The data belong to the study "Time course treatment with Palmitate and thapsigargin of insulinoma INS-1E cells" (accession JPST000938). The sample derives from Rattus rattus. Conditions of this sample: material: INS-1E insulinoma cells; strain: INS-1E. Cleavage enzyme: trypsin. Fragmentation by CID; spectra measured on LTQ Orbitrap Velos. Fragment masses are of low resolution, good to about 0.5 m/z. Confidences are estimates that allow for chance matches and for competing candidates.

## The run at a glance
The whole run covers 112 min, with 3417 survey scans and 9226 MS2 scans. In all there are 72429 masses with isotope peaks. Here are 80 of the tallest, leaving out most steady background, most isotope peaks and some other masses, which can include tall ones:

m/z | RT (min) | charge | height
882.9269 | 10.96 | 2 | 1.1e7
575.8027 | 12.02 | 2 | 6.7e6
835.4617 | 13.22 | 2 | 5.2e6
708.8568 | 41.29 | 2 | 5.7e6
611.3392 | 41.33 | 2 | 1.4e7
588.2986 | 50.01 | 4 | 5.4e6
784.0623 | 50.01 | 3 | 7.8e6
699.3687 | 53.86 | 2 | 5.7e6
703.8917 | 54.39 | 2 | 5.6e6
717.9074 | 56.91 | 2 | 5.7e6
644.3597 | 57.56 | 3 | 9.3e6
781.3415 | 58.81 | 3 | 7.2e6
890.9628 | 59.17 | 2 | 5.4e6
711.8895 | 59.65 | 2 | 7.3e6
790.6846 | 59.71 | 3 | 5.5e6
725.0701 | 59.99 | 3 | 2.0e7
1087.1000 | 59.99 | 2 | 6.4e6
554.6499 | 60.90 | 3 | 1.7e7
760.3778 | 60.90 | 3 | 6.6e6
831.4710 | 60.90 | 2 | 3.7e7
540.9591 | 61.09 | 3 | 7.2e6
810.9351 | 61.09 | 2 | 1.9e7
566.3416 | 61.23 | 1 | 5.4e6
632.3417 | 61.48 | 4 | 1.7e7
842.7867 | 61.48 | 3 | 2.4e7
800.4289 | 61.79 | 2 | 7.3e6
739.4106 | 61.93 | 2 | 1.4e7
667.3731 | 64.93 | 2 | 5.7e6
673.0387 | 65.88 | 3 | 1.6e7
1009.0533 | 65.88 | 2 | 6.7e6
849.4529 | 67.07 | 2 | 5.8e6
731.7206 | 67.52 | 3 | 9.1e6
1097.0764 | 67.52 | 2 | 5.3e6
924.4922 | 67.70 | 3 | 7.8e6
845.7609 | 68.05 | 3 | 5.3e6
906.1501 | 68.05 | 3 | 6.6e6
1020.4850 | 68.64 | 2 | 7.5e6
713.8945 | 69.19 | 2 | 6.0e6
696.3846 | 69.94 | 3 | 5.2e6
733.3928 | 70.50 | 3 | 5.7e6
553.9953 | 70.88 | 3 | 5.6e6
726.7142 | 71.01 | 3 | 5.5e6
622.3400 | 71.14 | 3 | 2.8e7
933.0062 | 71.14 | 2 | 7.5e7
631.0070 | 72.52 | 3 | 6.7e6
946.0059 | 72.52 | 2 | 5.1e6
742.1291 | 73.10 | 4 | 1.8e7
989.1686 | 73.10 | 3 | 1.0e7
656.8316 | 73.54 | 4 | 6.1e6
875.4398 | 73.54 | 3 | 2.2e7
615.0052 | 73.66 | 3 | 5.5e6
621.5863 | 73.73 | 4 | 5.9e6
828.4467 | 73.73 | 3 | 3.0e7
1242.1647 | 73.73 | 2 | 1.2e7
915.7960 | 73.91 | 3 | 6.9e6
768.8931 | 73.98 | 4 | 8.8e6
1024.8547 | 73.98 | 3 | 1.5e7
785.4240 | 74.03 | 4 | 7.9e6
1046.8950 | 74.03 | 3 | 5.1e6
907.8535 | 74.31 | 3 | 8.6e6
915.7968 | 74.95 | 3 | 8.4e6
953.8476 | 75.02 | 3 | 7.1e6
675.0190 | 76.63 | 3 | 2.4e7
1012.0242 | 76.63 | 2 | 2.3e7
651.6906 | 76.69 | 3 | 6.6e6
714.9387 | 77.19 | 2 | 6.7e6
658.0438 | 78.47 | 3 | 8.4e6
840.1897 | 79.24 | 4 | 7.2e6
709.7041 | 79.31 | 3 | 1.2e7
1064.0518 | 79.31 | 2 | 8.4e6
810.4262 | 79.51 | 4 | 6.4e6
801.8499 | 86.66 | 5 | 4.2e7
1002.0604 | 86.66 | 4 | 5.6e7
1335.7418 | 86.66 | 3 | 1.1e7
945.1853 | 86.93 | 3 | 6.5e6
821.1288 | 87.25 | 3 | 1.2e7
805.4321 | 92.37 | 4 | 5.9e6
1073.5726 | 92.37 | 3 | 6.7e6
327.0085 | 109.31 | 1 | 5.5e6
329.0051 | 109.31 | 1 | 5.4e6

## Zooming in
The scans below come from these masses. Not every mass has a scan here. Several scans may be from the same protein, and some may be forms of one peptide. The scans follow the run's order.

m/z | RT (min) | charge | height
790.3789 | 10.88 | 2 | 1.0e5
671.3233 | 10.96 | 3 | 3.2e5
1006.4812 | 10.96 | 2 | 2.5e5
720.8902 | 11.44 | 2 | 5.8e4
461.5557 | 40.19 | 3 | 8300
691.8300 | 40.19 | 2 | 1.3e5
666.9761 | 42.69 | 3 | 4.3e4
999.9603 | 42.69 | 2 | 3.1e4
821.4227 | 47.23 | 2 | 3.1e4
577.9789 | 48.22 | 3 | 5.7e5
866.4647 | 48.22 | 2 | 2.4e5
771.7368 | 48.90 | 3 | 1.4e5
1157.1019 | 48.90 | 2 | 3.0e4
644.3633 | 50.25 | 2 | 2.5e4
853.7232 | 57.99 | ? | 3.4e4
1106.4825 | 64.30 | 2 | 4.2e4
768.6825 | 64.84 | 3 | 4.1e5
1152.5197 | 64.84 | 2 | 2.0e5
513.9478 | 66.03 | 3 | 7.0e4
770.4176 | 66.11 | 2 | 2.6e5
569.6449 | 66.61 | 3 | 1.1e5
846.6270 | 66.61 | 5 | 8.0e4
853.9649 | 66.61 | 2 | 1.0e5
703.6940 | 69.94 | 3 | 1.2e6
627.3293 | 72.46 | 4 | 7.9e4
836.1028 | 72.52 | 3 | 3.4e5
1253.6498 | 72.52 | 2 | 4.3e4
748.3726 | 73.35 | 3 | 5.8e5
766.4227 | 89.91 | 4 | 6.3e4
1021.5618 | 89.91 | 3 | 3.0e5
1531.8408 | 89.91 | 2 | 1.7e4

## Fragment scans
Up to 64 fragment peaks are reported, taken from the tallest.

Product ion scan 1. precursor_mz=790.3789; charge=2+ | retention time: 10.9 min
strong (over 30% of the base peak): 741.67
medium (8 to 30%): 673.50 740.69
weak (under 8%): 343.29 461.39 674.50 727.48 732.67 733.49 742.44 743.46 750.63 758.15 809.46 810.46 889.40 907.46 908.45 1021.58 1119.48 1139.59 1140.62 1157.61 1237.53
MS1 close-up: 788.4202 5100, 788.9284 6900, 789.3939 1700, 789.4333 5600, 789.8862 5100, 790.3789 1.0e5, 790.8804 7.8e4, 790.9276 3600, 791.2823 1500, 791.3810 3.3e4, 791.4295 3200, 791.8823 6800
Interpreted peaks:
m/z 673.50: y6+
m/z 740.69: y14++
m/z 907.46: b9+
m/z 674.50: y6+ M+1
m/z 908.45: b9+ M+1
Possible identities:
#1 (ac)-GPQPDTTAPAAC(cam)VPR | 0.55

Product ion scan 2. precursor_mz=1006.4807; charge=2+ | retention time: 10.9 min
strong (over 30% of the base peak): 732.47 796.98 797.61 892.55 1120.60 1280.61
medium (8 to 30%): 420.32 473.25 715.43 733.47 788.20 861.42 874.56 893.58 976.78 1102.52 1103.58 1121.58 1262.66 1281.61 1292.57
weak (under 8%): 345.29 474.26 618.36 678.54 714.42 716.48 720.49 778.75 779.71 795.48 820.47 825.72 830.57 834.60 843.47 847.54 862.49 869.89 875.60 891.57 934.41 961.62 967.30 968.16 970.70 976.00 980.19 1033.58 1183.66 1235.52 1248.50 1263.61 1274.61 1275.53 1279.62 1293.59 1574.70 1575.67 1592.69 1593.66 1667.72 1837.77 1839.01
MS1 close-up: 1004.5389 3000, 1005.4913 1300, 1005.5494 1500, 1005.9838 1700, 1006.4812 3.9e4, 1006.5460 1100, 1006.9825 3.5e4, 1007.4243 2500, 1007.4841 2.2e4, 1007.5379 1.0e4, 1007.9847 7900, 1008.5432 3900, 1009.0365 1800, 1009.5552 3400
Interpreted peaks:
m/z 345.29: y3+
m/z 474.26: y4+
m/z 618.36: y6+
m/z 732.47: y7+
m/z 847.54: y8+
m/z 934.41: y9+
m/z 1033.58: y10+
m/z 1120.60: y11+
m/z 1235.52: y12+
m/z 1292.57: y13+
m/z 1592.69: y16+
m/z 796.98: y16++
m/z 420.32: b1+
m/z 720.49: b4+
m/z 892.55: b6+
m/z 1280.61: b10+
m/z 1667.72: b14+
m/z 869.89: b15++
m/z 1837.77: b16+
m/z 714.42: y7-H2O+
m/z 715.43: y7-NH3+
m/z 1102.52: y11-H2O+
m/z 1274.61: y13-H2O+
m/z 1574.70: y16-H2O+
m/z 1575.67: y16-NH3+
m/z 788.20: y16-H2O++
m/z 874.56: b6-H2O+
m/z 961.62: b7-H2O+
m/z 1262.66: b10-H2O+
m/z 716.48: y7-NH3+ M+1
m/z 733.47: y7+ M+1
m/z 893.58: b6+ M+1
m/z 1121.58: y11+ M+1
m/z 1281.61: b10+ M+1
m/z 1293.59: y13+ M+1
m/z 1593.66: y16+ M+1
Possible identities:
#1 (itraq8)-DSGRGDSVSDNGSEAVR | 0.99

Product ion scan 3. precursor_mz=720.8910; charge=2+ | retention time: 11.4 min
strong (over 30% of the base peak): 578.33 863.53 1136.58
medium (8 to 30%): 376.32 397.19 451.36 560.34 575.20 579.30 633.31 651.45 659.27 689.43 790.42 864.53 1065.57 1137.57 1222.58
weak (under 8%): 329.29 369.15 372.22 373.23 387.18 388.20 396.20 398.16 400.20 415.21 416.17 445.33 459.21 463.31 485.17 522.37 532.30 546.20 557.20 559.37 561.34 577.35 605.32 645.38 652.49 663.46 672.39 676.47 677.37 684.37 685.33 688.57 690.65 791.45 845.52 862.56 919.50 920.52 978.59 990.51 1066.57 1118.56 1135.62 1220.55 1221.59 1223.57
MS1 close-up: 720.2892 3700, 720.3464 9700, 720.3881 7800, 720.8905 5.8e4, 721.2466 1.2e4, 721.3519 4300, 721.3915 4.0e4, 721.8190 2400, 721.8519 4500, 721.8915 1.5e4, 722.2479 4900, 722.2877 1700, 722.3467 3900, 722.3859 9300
Interpreted peaks:
m/z 451.36: y1+
m/z 522.37: y2+
m/z 651.45: y3+
m/z 863.53: y5+
m/z 978.59: y6+
m/z 1065.57: y7+
m/z 376.32: b1+
m/z 463.31: b2+
m/z 578.33: b3+
m/z 790.42: b5+
m/z 919.50: b6+
m/z 990.51: b7+
m/z 845.52: y5-H2O+
m/z 445.33: b2-H2O+
m/z 560.34: b3-H2O+
m/z 579.30: b3+ M+1
m/z 652.49: y3+ M+1
m/z 791.45: b5+ M+1
m/z 864.53: y5+ M+1
m/z 920.52: b6+ M+1
m/z 1066.57: y7+ M+1
Possible identities:
#1 (itraq8)-ASDPDEAK(itraq8) | 0.99

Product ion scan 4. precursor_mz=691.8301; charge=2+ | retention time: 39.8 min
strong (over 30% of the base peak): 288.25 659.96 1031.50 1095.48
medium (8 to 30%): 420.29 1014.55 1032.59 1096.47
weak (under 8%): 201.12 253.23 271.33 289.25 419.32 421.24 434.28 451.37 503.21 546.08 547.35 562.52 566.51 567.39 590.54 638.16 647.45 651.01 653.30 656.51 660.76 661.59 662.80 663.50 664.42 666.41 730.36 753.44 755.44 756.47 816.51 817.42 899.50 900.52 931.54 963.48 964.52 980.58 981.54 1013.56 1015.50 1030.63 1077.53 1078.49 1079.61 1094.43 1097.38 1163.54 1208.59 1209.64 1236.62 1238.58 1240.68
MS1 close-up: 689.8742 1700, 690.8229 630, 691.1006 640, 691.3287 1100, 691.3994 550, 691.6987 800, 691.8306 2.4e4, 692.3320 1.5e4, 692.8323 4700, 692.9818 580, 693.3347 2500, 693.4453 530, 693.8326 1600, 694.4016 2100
Interpreted peaks:
m/z 288.25: y2+
m/z 653.30: y5+
m/z 816.51: y6+
m/z 963.48: y7+
m/z 420.29: b1+
m/z 1095.48: b6+
m/z 271.33: y2-NH3+
m/z 1077.53: b6-H2O+
m/z 1078.49: b6-NH3+
m/z 421.24: b1+ M+1
m/z 964.52: y7+ M+1
m/z 1079.61: b6-NH3+ M+1
m/z 1096.47: b6+ M+1
Possible identities:
#1 (itraq8)-DM(ox)YSYDIR | 0.99

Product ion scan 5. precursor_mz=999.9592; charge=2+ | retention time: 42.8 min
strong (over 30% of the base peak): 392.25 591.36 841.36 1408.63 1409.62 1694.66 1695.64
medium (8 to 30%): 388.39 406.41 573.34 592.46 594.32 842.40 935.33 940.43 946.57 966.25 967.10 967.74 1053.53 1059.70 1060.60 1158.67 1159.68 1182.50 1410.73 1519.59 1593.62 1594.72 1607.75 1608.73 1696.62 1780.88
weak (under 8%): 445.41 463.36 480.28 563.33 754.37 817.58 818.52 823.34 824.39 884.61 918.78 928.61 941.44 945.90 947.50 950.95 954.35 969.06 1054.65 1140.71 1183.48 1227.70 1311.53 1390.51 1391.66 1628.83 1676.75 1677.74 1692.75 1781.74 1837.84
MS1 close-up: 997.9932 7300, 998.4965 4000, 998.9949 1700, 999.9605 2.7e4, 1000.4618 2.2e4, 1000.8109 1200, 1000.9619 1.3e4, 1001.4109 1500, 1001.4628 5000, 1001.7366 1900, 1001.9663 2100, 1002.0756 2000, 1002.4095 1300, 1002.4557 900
Interpreted peaks:
m/z 392.25: y3+
m/z 594.32: y5+
m/z 754.37: y6+
m/z 841.36: y7+
m/z 940.43: y8+
m/z 1053.53: y9+
m/z 1182.50: y10+
m/z 1311.53: y11+
m/z 1408.63: y12+
m/z 1593.62: y14+
m/z 406.41: b1+
m/z 463.36: b2+
m/z 591.36: b3+
m/z 817.58: b5+
m/z 946.57: b6+
m/z 1059.70: b7+
m/z 1158.67: b8+
m/z 1607.75: b12+
m/z 823.34: y7-H2O+
m/z 824.39: y7-NH3+
m/z 1390.51: y12-H2O+
m/z 1391.66: y12-NH3+
m/z 1519.59: y13-NH3+
m/z 445.41: b2-H2O+
m/z 573.34: b3-H2O+
m/z 928.61: b6-H2O+
m/z 1140.71: b8-H2O+
m/z 1227.70: b9-H2O+
m/z 563.33: a3+
m/z 592.46: b3+ M+1
m/z 818.52: b5+ M+1
m/z 842.40: y7+ M+1
m/z 941.44: y8+ M+1
m/z 947.50: b6+ M+1
m/z 1054.65: y9+ M+1
m/z 1060.60: b7+ M+1
m/z 1159.68: b8+ M+1
m/z 1183.48: y10+ M+1
m/z 1409.62: y12+ M+1
m/z 1594.72: y14+ M+1
m/z 1608.73: b12+ M+1
Possible identities:
#1 (itraq8)-TGQPEELVSC(cam)SDC(cam)GR | 0.99

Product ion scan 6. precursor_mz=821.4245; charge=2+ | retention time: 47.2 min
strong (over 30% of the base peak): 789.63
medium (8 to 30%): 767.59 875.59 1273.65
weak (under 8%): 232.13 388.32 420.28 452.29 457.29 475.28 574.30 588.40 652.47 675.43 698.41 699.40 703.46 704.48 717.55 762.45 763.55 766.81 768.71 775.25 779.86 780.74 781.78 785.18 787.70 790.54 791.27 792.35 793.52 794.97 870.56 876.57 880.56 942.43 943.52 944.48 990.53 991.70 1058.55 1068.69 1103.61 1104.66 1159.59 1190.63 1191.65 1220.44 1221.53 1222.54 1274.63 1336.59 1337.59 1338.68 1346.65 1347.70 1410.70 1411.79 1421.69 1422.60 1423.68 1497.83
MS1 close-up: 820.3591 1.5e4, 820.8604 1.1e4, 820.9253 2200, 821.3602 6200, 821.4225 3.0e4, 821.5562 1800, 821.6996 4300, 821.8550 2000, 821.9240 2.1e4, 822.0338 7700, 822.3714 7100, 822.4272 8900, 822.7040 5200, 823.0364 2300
Interpreted peaks:
m/z 232.13: y2+
m/z 475.28: y4+
m/z 574.30: y5+
m/z 675.43: y6+
m/z 762.45: y7+
m/z 875.59: y8+
m/z 990.53: y9+
m/z 1103.61: y10+
m/z 1190.63: y11+
m/z 452.29: b1+
m/z 767.59: b4+
m/z 880.56: b5+
m/z 1410.70: b10+
m/z 763.55: y7+ M+1
m/z 768.71: b4+ M+1
m/z 876.57: y8+ M+1
m/z 991.70: y9+ M+1
m/z 1104.66: y10+ M+1
m/z 1191.65: y11+ M+1
m/z 1411.79: b10+ M+1
Possible identities:
#1 (itraq8)-M(ox)SLDISTVQDGR | 0.99

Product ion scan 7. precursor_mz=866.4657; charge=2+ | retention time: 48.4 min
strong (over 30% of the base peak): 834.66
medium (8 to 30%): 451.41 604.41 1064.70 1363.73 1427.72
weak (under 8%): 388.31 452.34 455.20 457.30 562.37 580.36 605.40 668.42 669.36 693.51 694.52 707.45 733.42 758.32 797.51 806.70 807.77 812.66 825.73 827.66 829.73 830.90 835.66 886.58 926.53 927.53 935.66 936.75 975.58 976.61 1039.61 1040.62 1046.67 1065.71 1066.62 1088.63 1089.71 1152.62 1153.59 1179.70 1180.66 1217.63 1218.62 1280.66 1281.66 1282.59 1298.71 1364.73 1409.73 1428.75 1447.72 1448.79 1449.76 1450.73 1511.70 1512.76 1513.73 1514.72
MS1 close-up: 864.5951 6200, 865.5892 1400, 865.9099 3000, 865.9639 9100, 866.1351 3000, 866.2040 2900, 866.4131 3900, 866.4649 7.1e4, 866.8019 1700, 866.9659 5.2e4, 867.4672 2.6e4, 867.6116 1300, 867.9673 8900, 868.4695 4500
Interpreted peaks:
m/z 451.41: y1+
m/z 580.36: y2+
m/z 693.51: y3+
m/z 806.70: y4+
m/z 935.66: y5+
m/z 1064.70: y6+
m/z 1280.66: y8+
m/z 452.34: b1+
m/z 668.42: b3+
m/z 926.53: b5+
m/z 1039.61: b6+
m/z 1152.62: b7+
m/z 1281.66: b8+
m/z 1046.67: y6-H2O+
m/z 669.36: b3+ M+1
m/z 694.52: y3+ M+1
m/z 807.77: y4+ M+1
m/z 927.53: b5+ M+1
m/z 1040.62: b6+ M+1
m/z 1065.71: y6+ M+1
m/z 1153.59: b7+ M+1
m/z 1282.59: b8+ M+1
Possible identities:
#1 (itraq8)-M(ox)TDEEILEK(itraq8) | 0.99

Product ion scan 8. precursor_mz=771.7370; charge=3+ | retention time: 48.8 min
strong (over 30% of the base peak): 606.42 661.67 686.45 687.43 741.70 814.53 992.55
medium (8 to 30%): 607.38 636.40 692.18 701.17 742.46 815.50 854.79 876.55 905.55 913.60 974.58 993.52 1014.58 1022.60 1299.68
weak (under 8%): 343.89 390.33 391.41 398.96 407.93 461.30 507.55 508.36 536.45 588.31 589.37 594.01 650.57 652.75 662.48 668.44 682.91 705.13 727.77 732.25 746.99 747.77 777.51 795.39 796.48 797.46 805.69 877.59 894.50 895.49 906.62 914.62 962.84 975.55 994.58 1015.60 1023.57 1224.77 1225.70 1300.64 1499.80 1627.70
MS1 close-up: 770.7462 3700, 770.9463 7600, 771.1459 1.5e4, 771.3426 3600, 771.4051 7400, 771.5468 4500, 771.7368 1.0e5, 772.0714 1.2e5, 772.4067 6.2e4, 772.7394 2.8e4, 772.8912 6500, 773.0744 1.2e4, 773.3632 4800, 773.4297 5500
Interpreted peaks:
m/z 390.33: y3+
m/z 461.30: y4+
m/z 686.45: y6+
m/z 343.89: y6++
m/z 814.53: y7+
m/z 407.93: y7++
m/z 913.60: y8+
m/z 1014.58: y9+
m/z 1224.77: y11+
m/z 661.67: y12++
m/z 705.13: y13++
m/z 854.79: y16++
m/z 606.42: b3+
m/z 905.55: b6+
m/z 992.55: b7+
m/z 594.01: b9++
m/z 1299.68: b10+
m/z 650.57: b10++
m/z 701.17: b11++
m/z 1499.80: b12+
m/z 668.44: y6-H2O+
m/z 796.48: y7-H2O+
m/z 588.31: b3-H2O+
m/z 974.58: b7-H2O+
m/z 692.18: b11-H2O++
m/z 741.70: b12-H2O++
m/z 607.38: b3+ M+1
m/z 687.43: y6+ M+1
m/z 815.50: y7+ M+1
m/z 906.62: b6+ M+1
m/z 914.62: y8+ M+1
m/z 975.55: b7-H2O+ M+1
m/z 993.52: b7+ M+1
m/z 1015.60: y9+ M+1
m/z 1225.70: y11+ M+1
m/z 1300.64: b10+ M+1
Possible identities:
#1 (itraq8)-DSVPSDSPPITVQPQANTR | 0.99

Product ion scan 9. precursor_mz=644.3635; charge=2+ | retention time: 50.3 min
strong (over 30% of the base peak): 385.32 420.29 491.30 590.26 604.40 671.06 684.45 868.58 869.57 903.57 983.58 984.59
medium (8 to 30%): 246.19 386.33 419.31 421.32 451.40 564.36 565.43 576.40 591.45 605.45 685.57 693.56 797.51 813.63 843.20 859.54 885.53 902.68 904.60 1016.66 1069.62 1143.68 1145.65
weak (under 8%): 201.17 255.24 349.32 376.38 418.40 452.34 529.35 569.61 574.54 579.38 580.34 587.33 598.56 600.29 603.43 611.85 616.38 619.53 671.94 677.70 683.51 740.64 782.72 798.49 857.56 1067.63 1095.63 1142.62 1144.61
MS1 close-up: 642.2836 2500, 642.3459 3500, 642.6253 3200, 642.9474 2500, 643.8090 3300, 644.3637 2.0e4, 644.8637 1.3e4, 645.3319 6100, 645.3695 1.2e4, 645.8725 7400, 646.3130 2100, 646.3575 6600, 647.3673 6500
Interpreted peaks:
m/z 385.32: y3+
m/z 587.33: y5+
m/z 684.45: y6+
m/z 797.51: y7+
m/z 868.58: y8+
m/z 420.29: b1+
m/z 491.30: b2+
m/z 604.40: b3+
m/z 903.57: b6+
m/z 1016.66: b7+
m/z 255.24: y2-NH3+
m/z 683.51: b4-H2O+
m/z 885.53: b6-H2O+
m/z 1095.63: b8-H2O+
m/z 576.40: a3+
m/z 386.33: y3+ M+1
m/z 421.32: b1+ M+1
m/z 605.45: b3+ M+1
m/z 685.57: y6+ M+1
m/z 798.49: y7+ M+1
m/z 869.57: y8+ M+1
m/z 904.60: b6+ M+1
Possible identities:
#1 (itraq8)-DALPSDLPR | 0.99

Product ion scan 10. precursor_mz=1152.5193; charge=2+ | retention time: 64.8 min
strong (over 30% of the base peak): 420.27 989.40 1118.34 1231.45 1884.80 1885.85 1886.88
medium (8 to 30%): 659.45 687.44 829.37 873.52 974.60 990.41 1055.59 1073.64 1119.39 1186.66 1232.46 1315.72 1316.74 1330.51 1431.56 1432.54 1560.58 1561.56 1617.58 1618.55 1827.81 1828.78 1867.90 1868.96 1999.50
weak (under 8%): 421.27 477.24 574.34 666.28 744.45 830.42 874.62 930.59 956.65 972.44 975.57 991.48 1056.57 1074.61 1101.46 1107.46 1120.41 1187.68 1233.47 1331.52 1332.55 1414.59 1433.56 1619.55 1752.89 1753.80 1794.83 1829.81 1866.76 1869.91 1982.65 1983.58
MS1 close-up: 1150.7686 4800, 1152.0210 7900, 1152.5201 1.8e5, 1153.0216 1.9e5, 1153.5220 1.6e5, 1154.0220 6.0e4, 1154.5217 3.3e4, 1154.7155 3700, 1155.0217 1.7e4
Interpreted peaks:
m/z 666.28: y5+
m/z 829.37: y6+
m/z 989.40: y7+
m/z 1118.34: y8+
m/z 1231.45: y9+
m/z 1330.51: y10+
m/z 1431.56: y11+
m/z 1560.58: y12+
m/z 1617.58: y13+
m/z 1827.81: y15+
m/z 1884.80: y16+
m/z 420.27: b1+
m/z 477.24: b2+
m/z 574.34: b3+
m/z 687.44: b4+
m/z 744.45: b5+
m/z 873.52: b6+
m/z 974.60: b7+
m/z 1073.64: b8+
m/z 1186.66: b9+
m/z 1315.72: b10+
m/z 1752.89: b13+
m/z 972.44: y7-NH3+
m/z 1101.46: y8-NH3+
m/z 1414.59: y11-NH3+
m/z 1866.76: y16-H2O+
m/z 1055.59: b8-H2O+
m/z 659.45: a4+
m/z 421.27: b1+ M+1
m/z 830.42: y6+ M+1
m/z 874.62: b6+ M+1
m/z 975.57: b7+ M+1
m/z 990.41: y7+ M+1
m/z 1074.61: b8+ M+1
m/z 1119.39: y8+ M+1
m/z 1187.68: b9+ M+1
m/z 1232.46: y9+ M+1
m/z 1316.74: b10+ M+1
m/z 1331.52: y10+ M+1
m/z 1432.54: y11+ M+1
m/z 1561.56: y12+ M+1
m/z 1618.55: y13+ M+1
m/z 1753.80: b13+ M+1
m/z 1828.78: y15+ M+1
m/z 1885.85: y16+ M+1
Possible identities:
#1 (itraq8)-DGPLGETVLEC(cam)YNC(cam)GC(cam)R | 0.99

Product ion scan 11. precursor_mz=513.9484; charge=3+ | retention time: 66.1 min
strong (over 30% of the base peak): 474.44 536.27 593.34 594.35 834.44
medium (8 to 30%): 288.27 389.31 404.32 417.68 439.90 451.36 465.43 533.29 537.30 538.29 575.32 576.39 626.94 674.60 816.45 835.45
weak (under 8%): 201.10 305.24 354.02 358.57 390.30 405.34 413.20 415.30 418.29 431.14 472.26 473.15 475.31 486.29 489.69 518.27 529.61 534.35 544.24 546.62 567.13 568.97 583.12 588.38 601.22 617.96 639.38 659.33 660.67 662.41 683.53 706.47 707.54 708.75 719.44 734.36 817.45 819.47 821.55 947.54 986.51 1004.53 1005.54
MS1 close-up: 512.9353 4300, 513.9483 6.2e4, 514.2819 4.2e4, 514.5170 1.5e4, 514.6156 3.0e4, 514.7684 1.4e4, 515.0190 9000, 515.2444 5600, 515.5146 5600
Interpreted peaks:
m/z 288.27: y2+
m/z 389.31: y3+
m/z 536.27: y4+
m/z 593.34: y5+
m/z 706.47: y6+
m/z 821.55: y7+
m/z 439.90: y8++
m/z 568.97: y10++
m/z 404.32: b1+
m/z 533.29: b2+
m/z 662.41: b3+
m/z 719.44: b4+
m/z 834.44: b5+
m/z 417.68: b5++
m/z 947.54: b6+
m/z 474.44: b6++
m/z 1004.53: b7+
m/z 626.94: b9++
m/z 683.53: b10++
m/z 575.32: y5-H2O+
m/z 816.45: b5-H2O+
m/z 465.43: b6-H2O++
m/z 986.51: b7-H2O+
m/z 674.60: b10-H2O++
m/z 576.39: b8++ or y5-NH3+
m/z 390.30: y3+ M+1
m/z 405.34: b1+ M+1
m/z 534.35: b2+ M+1
m/z 537.30: y4+ M+1
m/z 594.35: y5+ M+1
m/z 707.54: y6+ M+1
m/z 817.45: b5-H2O+ M+1
m/z 835.45: b5+ M+1
m/z 1005.54: b7+ M+1
Possible identities:
#1 (itraq8)-VEEGDLGFTLR | 0.99

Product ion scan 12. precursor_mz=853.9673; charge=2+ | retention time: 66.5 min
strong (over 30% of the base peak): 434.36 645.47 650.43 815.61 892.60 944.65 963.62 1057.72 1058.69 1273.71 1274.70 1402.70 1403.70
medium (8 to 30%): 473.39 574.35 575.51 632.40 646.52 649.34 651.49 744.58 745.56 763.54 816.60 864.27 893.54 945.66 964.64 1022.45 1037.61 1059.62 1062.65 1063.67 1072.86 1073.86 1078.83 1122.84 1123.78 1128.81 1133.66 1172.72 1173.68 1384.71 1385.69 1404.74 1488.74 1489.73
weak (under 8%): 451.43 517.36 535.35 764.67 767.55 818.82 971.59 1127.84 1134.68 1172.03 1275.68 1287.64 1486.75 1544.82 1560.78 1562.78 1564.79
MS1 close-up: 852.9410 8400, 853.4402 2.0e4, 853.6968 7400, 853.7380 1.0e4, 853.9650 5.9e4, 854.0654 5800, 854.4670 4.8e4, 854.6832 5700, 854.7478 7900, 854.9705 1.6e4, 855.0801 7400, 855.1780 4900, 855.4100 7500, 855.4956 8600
Interpreted peaks:
m/z 473.39: y4+
m/z 574.35: y5+
m/z 645.47: y6+
m/z 744.58: y7+
m/z 815.61: y8+
m/z 944.65: y9+
m/z 1057.72: y10+
m/z 1172.72: y11+
m/z 1273.71: y12+
m/z 434.36: b1+
m/z 535.35: b2+
m/z 650.43: b3+
m/z 763.54: b4+
m/z 892.60: b5+
m/z 963.62: b6+
m/z 1062.65: b7+
m/z 1133.66: b8+
m/z 517.36: b2-H2O+
m/z 632.40: b3-H2O+
m/z 1287.64: b10-H2O+
m/z 646.52: y6+ M+1
m/z 651.49: b3+ M+1
m/z 764.67: b4+ M+1
m/z 816.60: y8+ M+1
m/z 893.54: b5+ M+1
m/z 945.66: y9+ M+1
m/z 964.64: b6+ M+1
m/z 1058.69: y10+ M+1
m/z 1063.67: b7+ M+1
m/z 1134.68: b8+ M+1
m/z 1173.68: y11+ M+1
m/z 1274.70: y12+ M+1
Possible identities:
#1 (itraq8)-ETDLEAVATAVQR | 0.99

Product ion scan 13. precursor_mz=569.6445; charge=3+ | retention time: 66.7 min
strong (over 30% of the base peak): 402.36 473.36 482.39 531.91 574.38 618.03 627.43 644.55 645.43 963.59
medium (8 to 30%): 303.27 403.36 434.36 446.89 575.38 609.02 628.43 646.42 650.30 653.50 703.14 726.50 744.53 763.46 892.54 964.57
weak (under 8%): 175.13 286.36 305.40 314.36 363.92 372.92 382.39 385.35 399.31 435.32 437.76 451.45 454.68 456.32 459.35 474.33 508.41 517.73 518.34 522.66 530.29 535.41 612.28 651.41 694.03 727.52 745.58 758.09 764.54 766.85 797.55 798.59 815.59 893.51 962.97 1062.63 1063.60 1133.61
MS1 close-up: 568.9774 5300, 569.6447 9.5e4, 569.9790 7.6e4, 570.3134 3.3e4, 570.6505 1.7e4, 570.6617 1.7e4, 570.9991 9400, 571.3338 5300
Same neutral mass as scan 12, at another charge and at about the same time. Recurring here: that scan's b5+, b6+, b7+, b8+, y4+, y5+, y7+ and y8+.
Interpreted peaks:
m/z 175.13: y1+
m/z 303.27: y2+
m/z 402.36: y3+
m/z 473.36: y4+
m/z 574.38: y5+
m/z 744.53: y7+
m/z 372.92: y7++
m/z 815.59: y8+
m/z 434.36: b1+
m/z 535.41: b2+
m/z 650.30: b3+
m/z 763.46: b4+
m/z 892.54: b5+
m/z 446.89: b5++
m/z 963.59: b6+
m/z 482.39: b6++
m/z 1062.63: b7+
m/z 531.91: b7++
m/z 1133.61: b8+
m/z 618.03: b9++
m/z 653.50: b10++
m/z 703.14: b11++
m/z 385.35: y3-NH3+
m/z 314.36: y6-H2O++
m/z 726.50: y7-H2O+
m/z 363.92: y7-H2O++
m/z 797.55: y8-H2O+
m/z 399.31: y8-H2O++
m/z 609.02: b9-H2O++
m/z 644.55: b10-H2O++
m/z 758.09: b12-H2O++
m/z 403.36: y3+ M+1
m/z 435.32: b1+ M+1
m/z 474.33: y4+ M+1
m/z 575.38: y5+ M+1
m/z 651.41: b3+ M+1
m/z 764.54: b4+ M+1
m/z 798.59: y8-H2O+ M+1
m/z 893.51: b5+ M+1
m/z 964.57: b6+ M+1
m/z 1063.60: b7+ M+1
Possible identities:
#1 (itraq8)-ETDLEAVATAVQR | 0.99

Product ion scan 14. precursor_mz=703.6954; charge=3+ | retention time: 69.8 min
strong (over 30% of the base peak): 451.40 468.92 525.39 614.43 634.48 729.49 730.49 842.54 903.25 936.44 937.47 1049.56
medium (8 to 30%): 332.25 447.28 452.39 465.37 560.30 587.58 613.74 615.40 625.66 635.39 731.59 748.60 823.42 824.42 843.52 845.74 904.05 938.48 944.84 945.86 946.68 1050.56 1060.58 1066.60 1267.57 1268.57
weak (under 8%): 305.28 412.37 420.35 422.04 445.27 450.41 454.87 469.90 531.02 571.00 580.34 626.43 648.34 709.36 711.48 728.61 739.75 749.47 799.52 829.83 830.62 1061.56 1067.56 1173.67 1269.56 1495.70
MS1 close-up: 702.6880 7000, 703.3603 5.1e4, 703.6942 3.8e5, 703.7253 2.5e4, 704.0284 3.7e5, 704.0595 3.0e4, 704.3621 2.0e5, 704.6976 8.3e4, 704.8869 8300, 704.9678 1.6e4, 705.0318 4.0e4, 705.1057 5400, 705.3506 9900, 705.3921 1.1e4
Interpreted peaks: nothing assigned
Possible identities: unknown

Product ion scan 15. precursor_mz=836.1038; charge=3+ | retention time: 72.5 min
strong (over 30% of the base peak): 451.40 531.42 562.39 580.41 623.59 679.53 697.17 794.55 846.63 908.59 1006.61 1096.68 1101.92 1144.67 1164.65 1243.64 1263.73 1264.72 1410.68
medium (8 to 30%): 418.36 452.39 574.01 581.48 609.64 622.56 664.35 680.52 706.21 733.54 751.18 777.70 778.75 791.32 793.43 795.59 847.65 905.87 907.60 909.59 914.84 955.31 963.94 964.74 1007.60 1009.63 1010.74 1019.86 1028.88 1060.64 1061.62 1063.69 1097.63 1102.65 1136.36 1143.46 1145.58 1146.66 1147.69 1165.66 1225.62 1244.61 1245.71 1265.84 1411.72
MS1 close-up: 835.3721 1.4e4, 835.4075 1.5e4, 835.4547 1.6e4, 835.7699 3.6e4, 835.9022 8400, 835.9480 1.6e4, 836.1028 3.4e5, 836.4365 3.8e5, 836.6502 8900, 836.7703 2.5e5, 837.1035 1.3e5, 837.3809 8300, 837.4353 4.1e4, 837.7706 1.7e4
Interpreted peaks:
m/z 451.40: y1+
m/z 580.41: y2+
m/z 679.53: y3+
m/z 794.55: y4+
m/z 908.59: y5+
m/z 1009.63: y6+
m/z 1096.68: y7+
m/z 1243.64: y8+
m/z 622.56: y8++
m/z 751.18: y11++
m/z 418.36: b1+
m/z 531.42: b2+
m/z 733.54: b4+
m/z 846.63: b5+
m/z 1006.61: b6+
m/z 1063.69: b7+
m/z 1164.65: b8+
m/z 1263.73: b9+
m/z 1410.68: b10+
m/z 706.21: b10++
m/z 914.84: b14++
m/z 963.94: b15++
m/z 1028.88: b16++
m/z 562.39: y2-H2O+
m/z 1146.66: b8-H2O+
m/z 574.01: b8-H2O++
m/z 1245.71: b9-H2O+
m/z 623.59: b9-H2O++
m/z 697.17: b10-H2O++
m/z 452.39: y1+ M+1
m/z 581.48: y2+ M+1
m/z 680.52: y3+ M+1
m/z 795.59: y4+ M+1
m/z 847.65: b5+ M+1
m/z 909.59: y5+ M+1
m/z 1007.60: b6+ M+1
m/z 1010.74: y6+ M+1
m/z 1097.63: y7+ M+1
m/z 1147.69: b8-H2O+ M+1
m/z 1165.66: b8+ M+1
m/z 1244.61: y8+ M+1
m/z 1264.72: b9+ M+1
m/z 1411.72: b10+ M+1
Possible identities:
#1 (itraq8)-LLSDLC(cam)GTVM(ox)STNDVEK(itraq8) | 0.99

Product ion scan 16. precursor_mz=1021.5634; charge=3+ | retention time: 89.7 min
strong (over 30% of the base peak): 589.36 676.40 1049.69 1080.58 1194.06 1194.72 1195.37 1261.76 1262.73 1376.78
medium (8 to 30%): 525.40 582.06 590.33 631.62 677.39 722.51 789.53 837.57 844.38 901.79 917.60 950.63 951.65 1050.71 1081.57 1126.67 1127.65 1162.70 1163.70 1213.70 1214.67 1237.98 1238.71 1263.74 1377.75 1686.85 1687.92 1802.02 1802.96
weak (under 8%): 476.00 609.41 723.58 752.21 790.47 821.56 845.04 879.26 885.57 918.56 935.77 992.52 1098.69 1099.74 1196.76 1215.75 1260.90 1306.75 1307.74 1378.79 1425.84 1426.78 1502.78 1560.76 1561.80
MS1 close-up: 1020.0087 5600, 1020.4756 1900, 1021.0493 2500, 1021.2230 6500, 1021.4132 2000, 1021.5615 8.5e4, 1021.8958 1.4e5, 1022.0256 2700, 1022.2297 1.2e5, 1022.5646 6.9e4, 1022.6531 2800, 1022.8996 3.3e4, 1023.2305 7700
Interpreted peaks:
m/z 589.36: y5+
m/z 676.40: y6+
m/z 789.53: y7+
m/z 917.60: y8+
m/z 1080.58: y9+
m/z 1306.75: y11+
m/z 1502.78: y13+
m/z 752.21: y13++
m/z 1686.85: y15+
m/z 844.38: y15++
m/z 1802.02: y16+
m/z 901.79: y16++
m/z 1213.70: y22++
m/z 837.57: b5+
m/z 950.63: b6+
m/z 1049.69: b7+
m/z 525.40: b7++
m/z 1162.70: b8+
m/z 582.06: b8++
m/z 1261.76: b9+
m/z 631.62: b9++
m/z 1376.78: b10+
m/z 879.26: b14++
m/z 935.77: b15++
m/z 1194.06: b19++
m/z 1237.98: b20++
m/z 609.41: a3+
m/z 590.33: y5+ M+1
m/z 677.39: y6+ M+1
m/z 790.47: y7+ M+1
m/z 918.56: y8+ M+1
m/z 951.65: b6+ M+1
m/z 1050.71: b7+ M+1
m/z 1081.57: y9+ M+1
m/z 1163.70: b8+ M+1
m/z 1262.73: b9+ M+1
m/z 1377.75: b10+ M+1
m/z 1687.92: y15+ M+1
m/z 1802.96: y16+ M+1
Possible identities:
#1 (itraq8)-ANFAELVLVDPSPVLIYQISPSETR | 0.99

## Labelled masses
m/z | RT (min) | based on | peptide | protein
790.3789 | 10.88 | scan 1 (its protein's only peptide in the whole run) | (ac)-GPQPDTTAPAAC(cam)VPR (uncertain) | RCG27755 (A6KBL5), if the peptide is right (rests on one peptide)
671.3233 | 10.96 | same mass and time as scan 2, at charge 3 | (itraq8)-DSGRGDSVSDNGSEAVR | Pdcd4
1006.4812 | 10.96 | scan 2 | (itraq8)-DSGRGDSVSDNGSEAVR | Pdcd4
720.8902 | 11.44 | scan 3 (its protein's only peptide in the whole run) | (itraq8)-ASDPDEAK(itraq8) | Flii (rests on one peptide)
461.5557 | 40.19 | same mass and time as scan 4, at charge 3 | (itraq8)-DM(ox)YSYDIR | Sardh
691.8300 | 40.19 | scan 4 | (itraq8)-DM(ox)YSYDIR | Sardh
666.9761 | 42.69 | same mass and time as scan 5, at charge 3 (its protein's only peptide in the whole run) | (itraq8)-TGQPEELVSC(cam)SDC(cam)GR | Dpf2 (rests on one peptide)
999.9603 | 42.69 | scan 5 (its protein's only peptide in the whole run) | (itraq8)-TGQPEELVSC(cam)SDC(cam)GR | Dpf2 (rests on one peptide)
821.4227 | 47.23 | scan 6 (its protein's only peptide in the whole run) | (itraq8)-M(ox)SLDISTVQDGR | Topbp1 (rests on one peptide)
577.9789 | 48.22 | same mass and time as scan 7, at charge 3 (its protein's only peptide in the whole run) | (itraq8)-M(ox)TDEEILEK(itraq8) | Pak3 (rests on one peptide)
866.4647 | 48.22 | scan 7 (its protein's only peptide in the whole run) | (itraq8)-M(ox)TDEEILEK(itraq8) | Pak3 (rests on one peptide)
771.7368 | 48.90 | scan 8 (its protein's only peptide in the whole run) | (itraq8)-DSVPSDSPPITVQPQANTR | Avl9 (rests on one peptide)
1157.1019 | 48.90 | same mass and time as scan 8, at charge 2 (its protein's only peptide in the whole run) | (itraq8)-DSVPSDSPPITVQPQANTR | Avl9 (rests on one peptide)
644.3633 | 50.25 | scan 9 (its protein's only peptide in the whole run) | (itraq8)-DALPSDLPR | Ncoa7 (rests on one peptide)
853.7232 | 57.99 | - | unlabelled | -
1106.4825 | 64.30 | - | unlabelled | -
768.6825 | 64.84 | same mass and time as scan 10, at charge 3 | (itraq8)-DGPLGETVLEC(cam)YNC(cam)GC(cam)R | Upf1
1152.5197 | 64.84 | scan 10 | (itraq8)-DGPLGETVLEC(cam)YNC(cam)GC(cam)R | Upf1
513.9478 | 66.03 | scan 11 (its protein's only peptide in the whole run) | (itraq8)-VEEGDLGFTLR | Rhpn2 (rests on one peptide)
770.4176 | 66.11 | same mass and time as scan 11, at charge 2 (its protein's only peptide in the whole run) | (itraq8)-VEEGDLGFTLR | Rhpn2 (rests on one peptide)
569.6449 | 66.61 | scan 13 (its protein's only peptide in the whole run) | (itraq8)-ETDLEAVATAVQR | Exoc3 (rests on one peptide)
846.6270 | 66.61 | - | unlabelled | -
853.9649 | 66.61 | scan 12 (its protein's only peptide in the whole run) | (itraq8)-ETDLEAVATAVQR | Exoc3 (rests on one peptide)
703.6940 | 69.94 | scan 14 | unlabelled | -
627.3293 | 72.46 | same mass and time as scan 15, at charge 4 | (itraq8)-LLSDLC(cam)GTVM(ox)STNDVEK(itraq8) | Pdcd4
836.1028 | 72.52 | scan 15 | (itraq8)-LLSDLC(cam)GTVM(ox)STNDVEK(itraq8) | Pdcd4
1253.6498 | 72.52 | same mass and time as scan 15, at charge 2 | (itraq8)-LLSDLC(cam)GTVM(ox)STNDVEK(itraq8) | Pdcd4
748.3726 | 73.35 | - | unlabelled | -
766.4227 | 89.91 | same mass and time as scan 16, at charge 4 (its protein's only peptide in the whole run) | (itraq8)-ANFAELVLVDPSPVLIYQISPSETR | Sqle (rests on one peptide)
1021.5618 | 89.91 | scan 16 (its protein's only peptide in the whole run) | (itraq8)-ANFAELVLVDPSPVLIYQISPSETR | Sqle (rests on one peptide)
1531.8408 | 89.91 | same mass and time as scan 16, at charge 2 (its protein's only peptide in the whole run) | (itraq8)-ANFAELVLVDPSPVLIYQISPSETR | Sqle (rests on one peptide)

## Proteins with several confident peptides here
- Scans 2 and 15: 2 peptides of Programmed cell death protein 4 (Pdcd4, Q9JID1, Rattus norvegicus). These scans cover residues 70-86 and 222-238 of its 469 residues.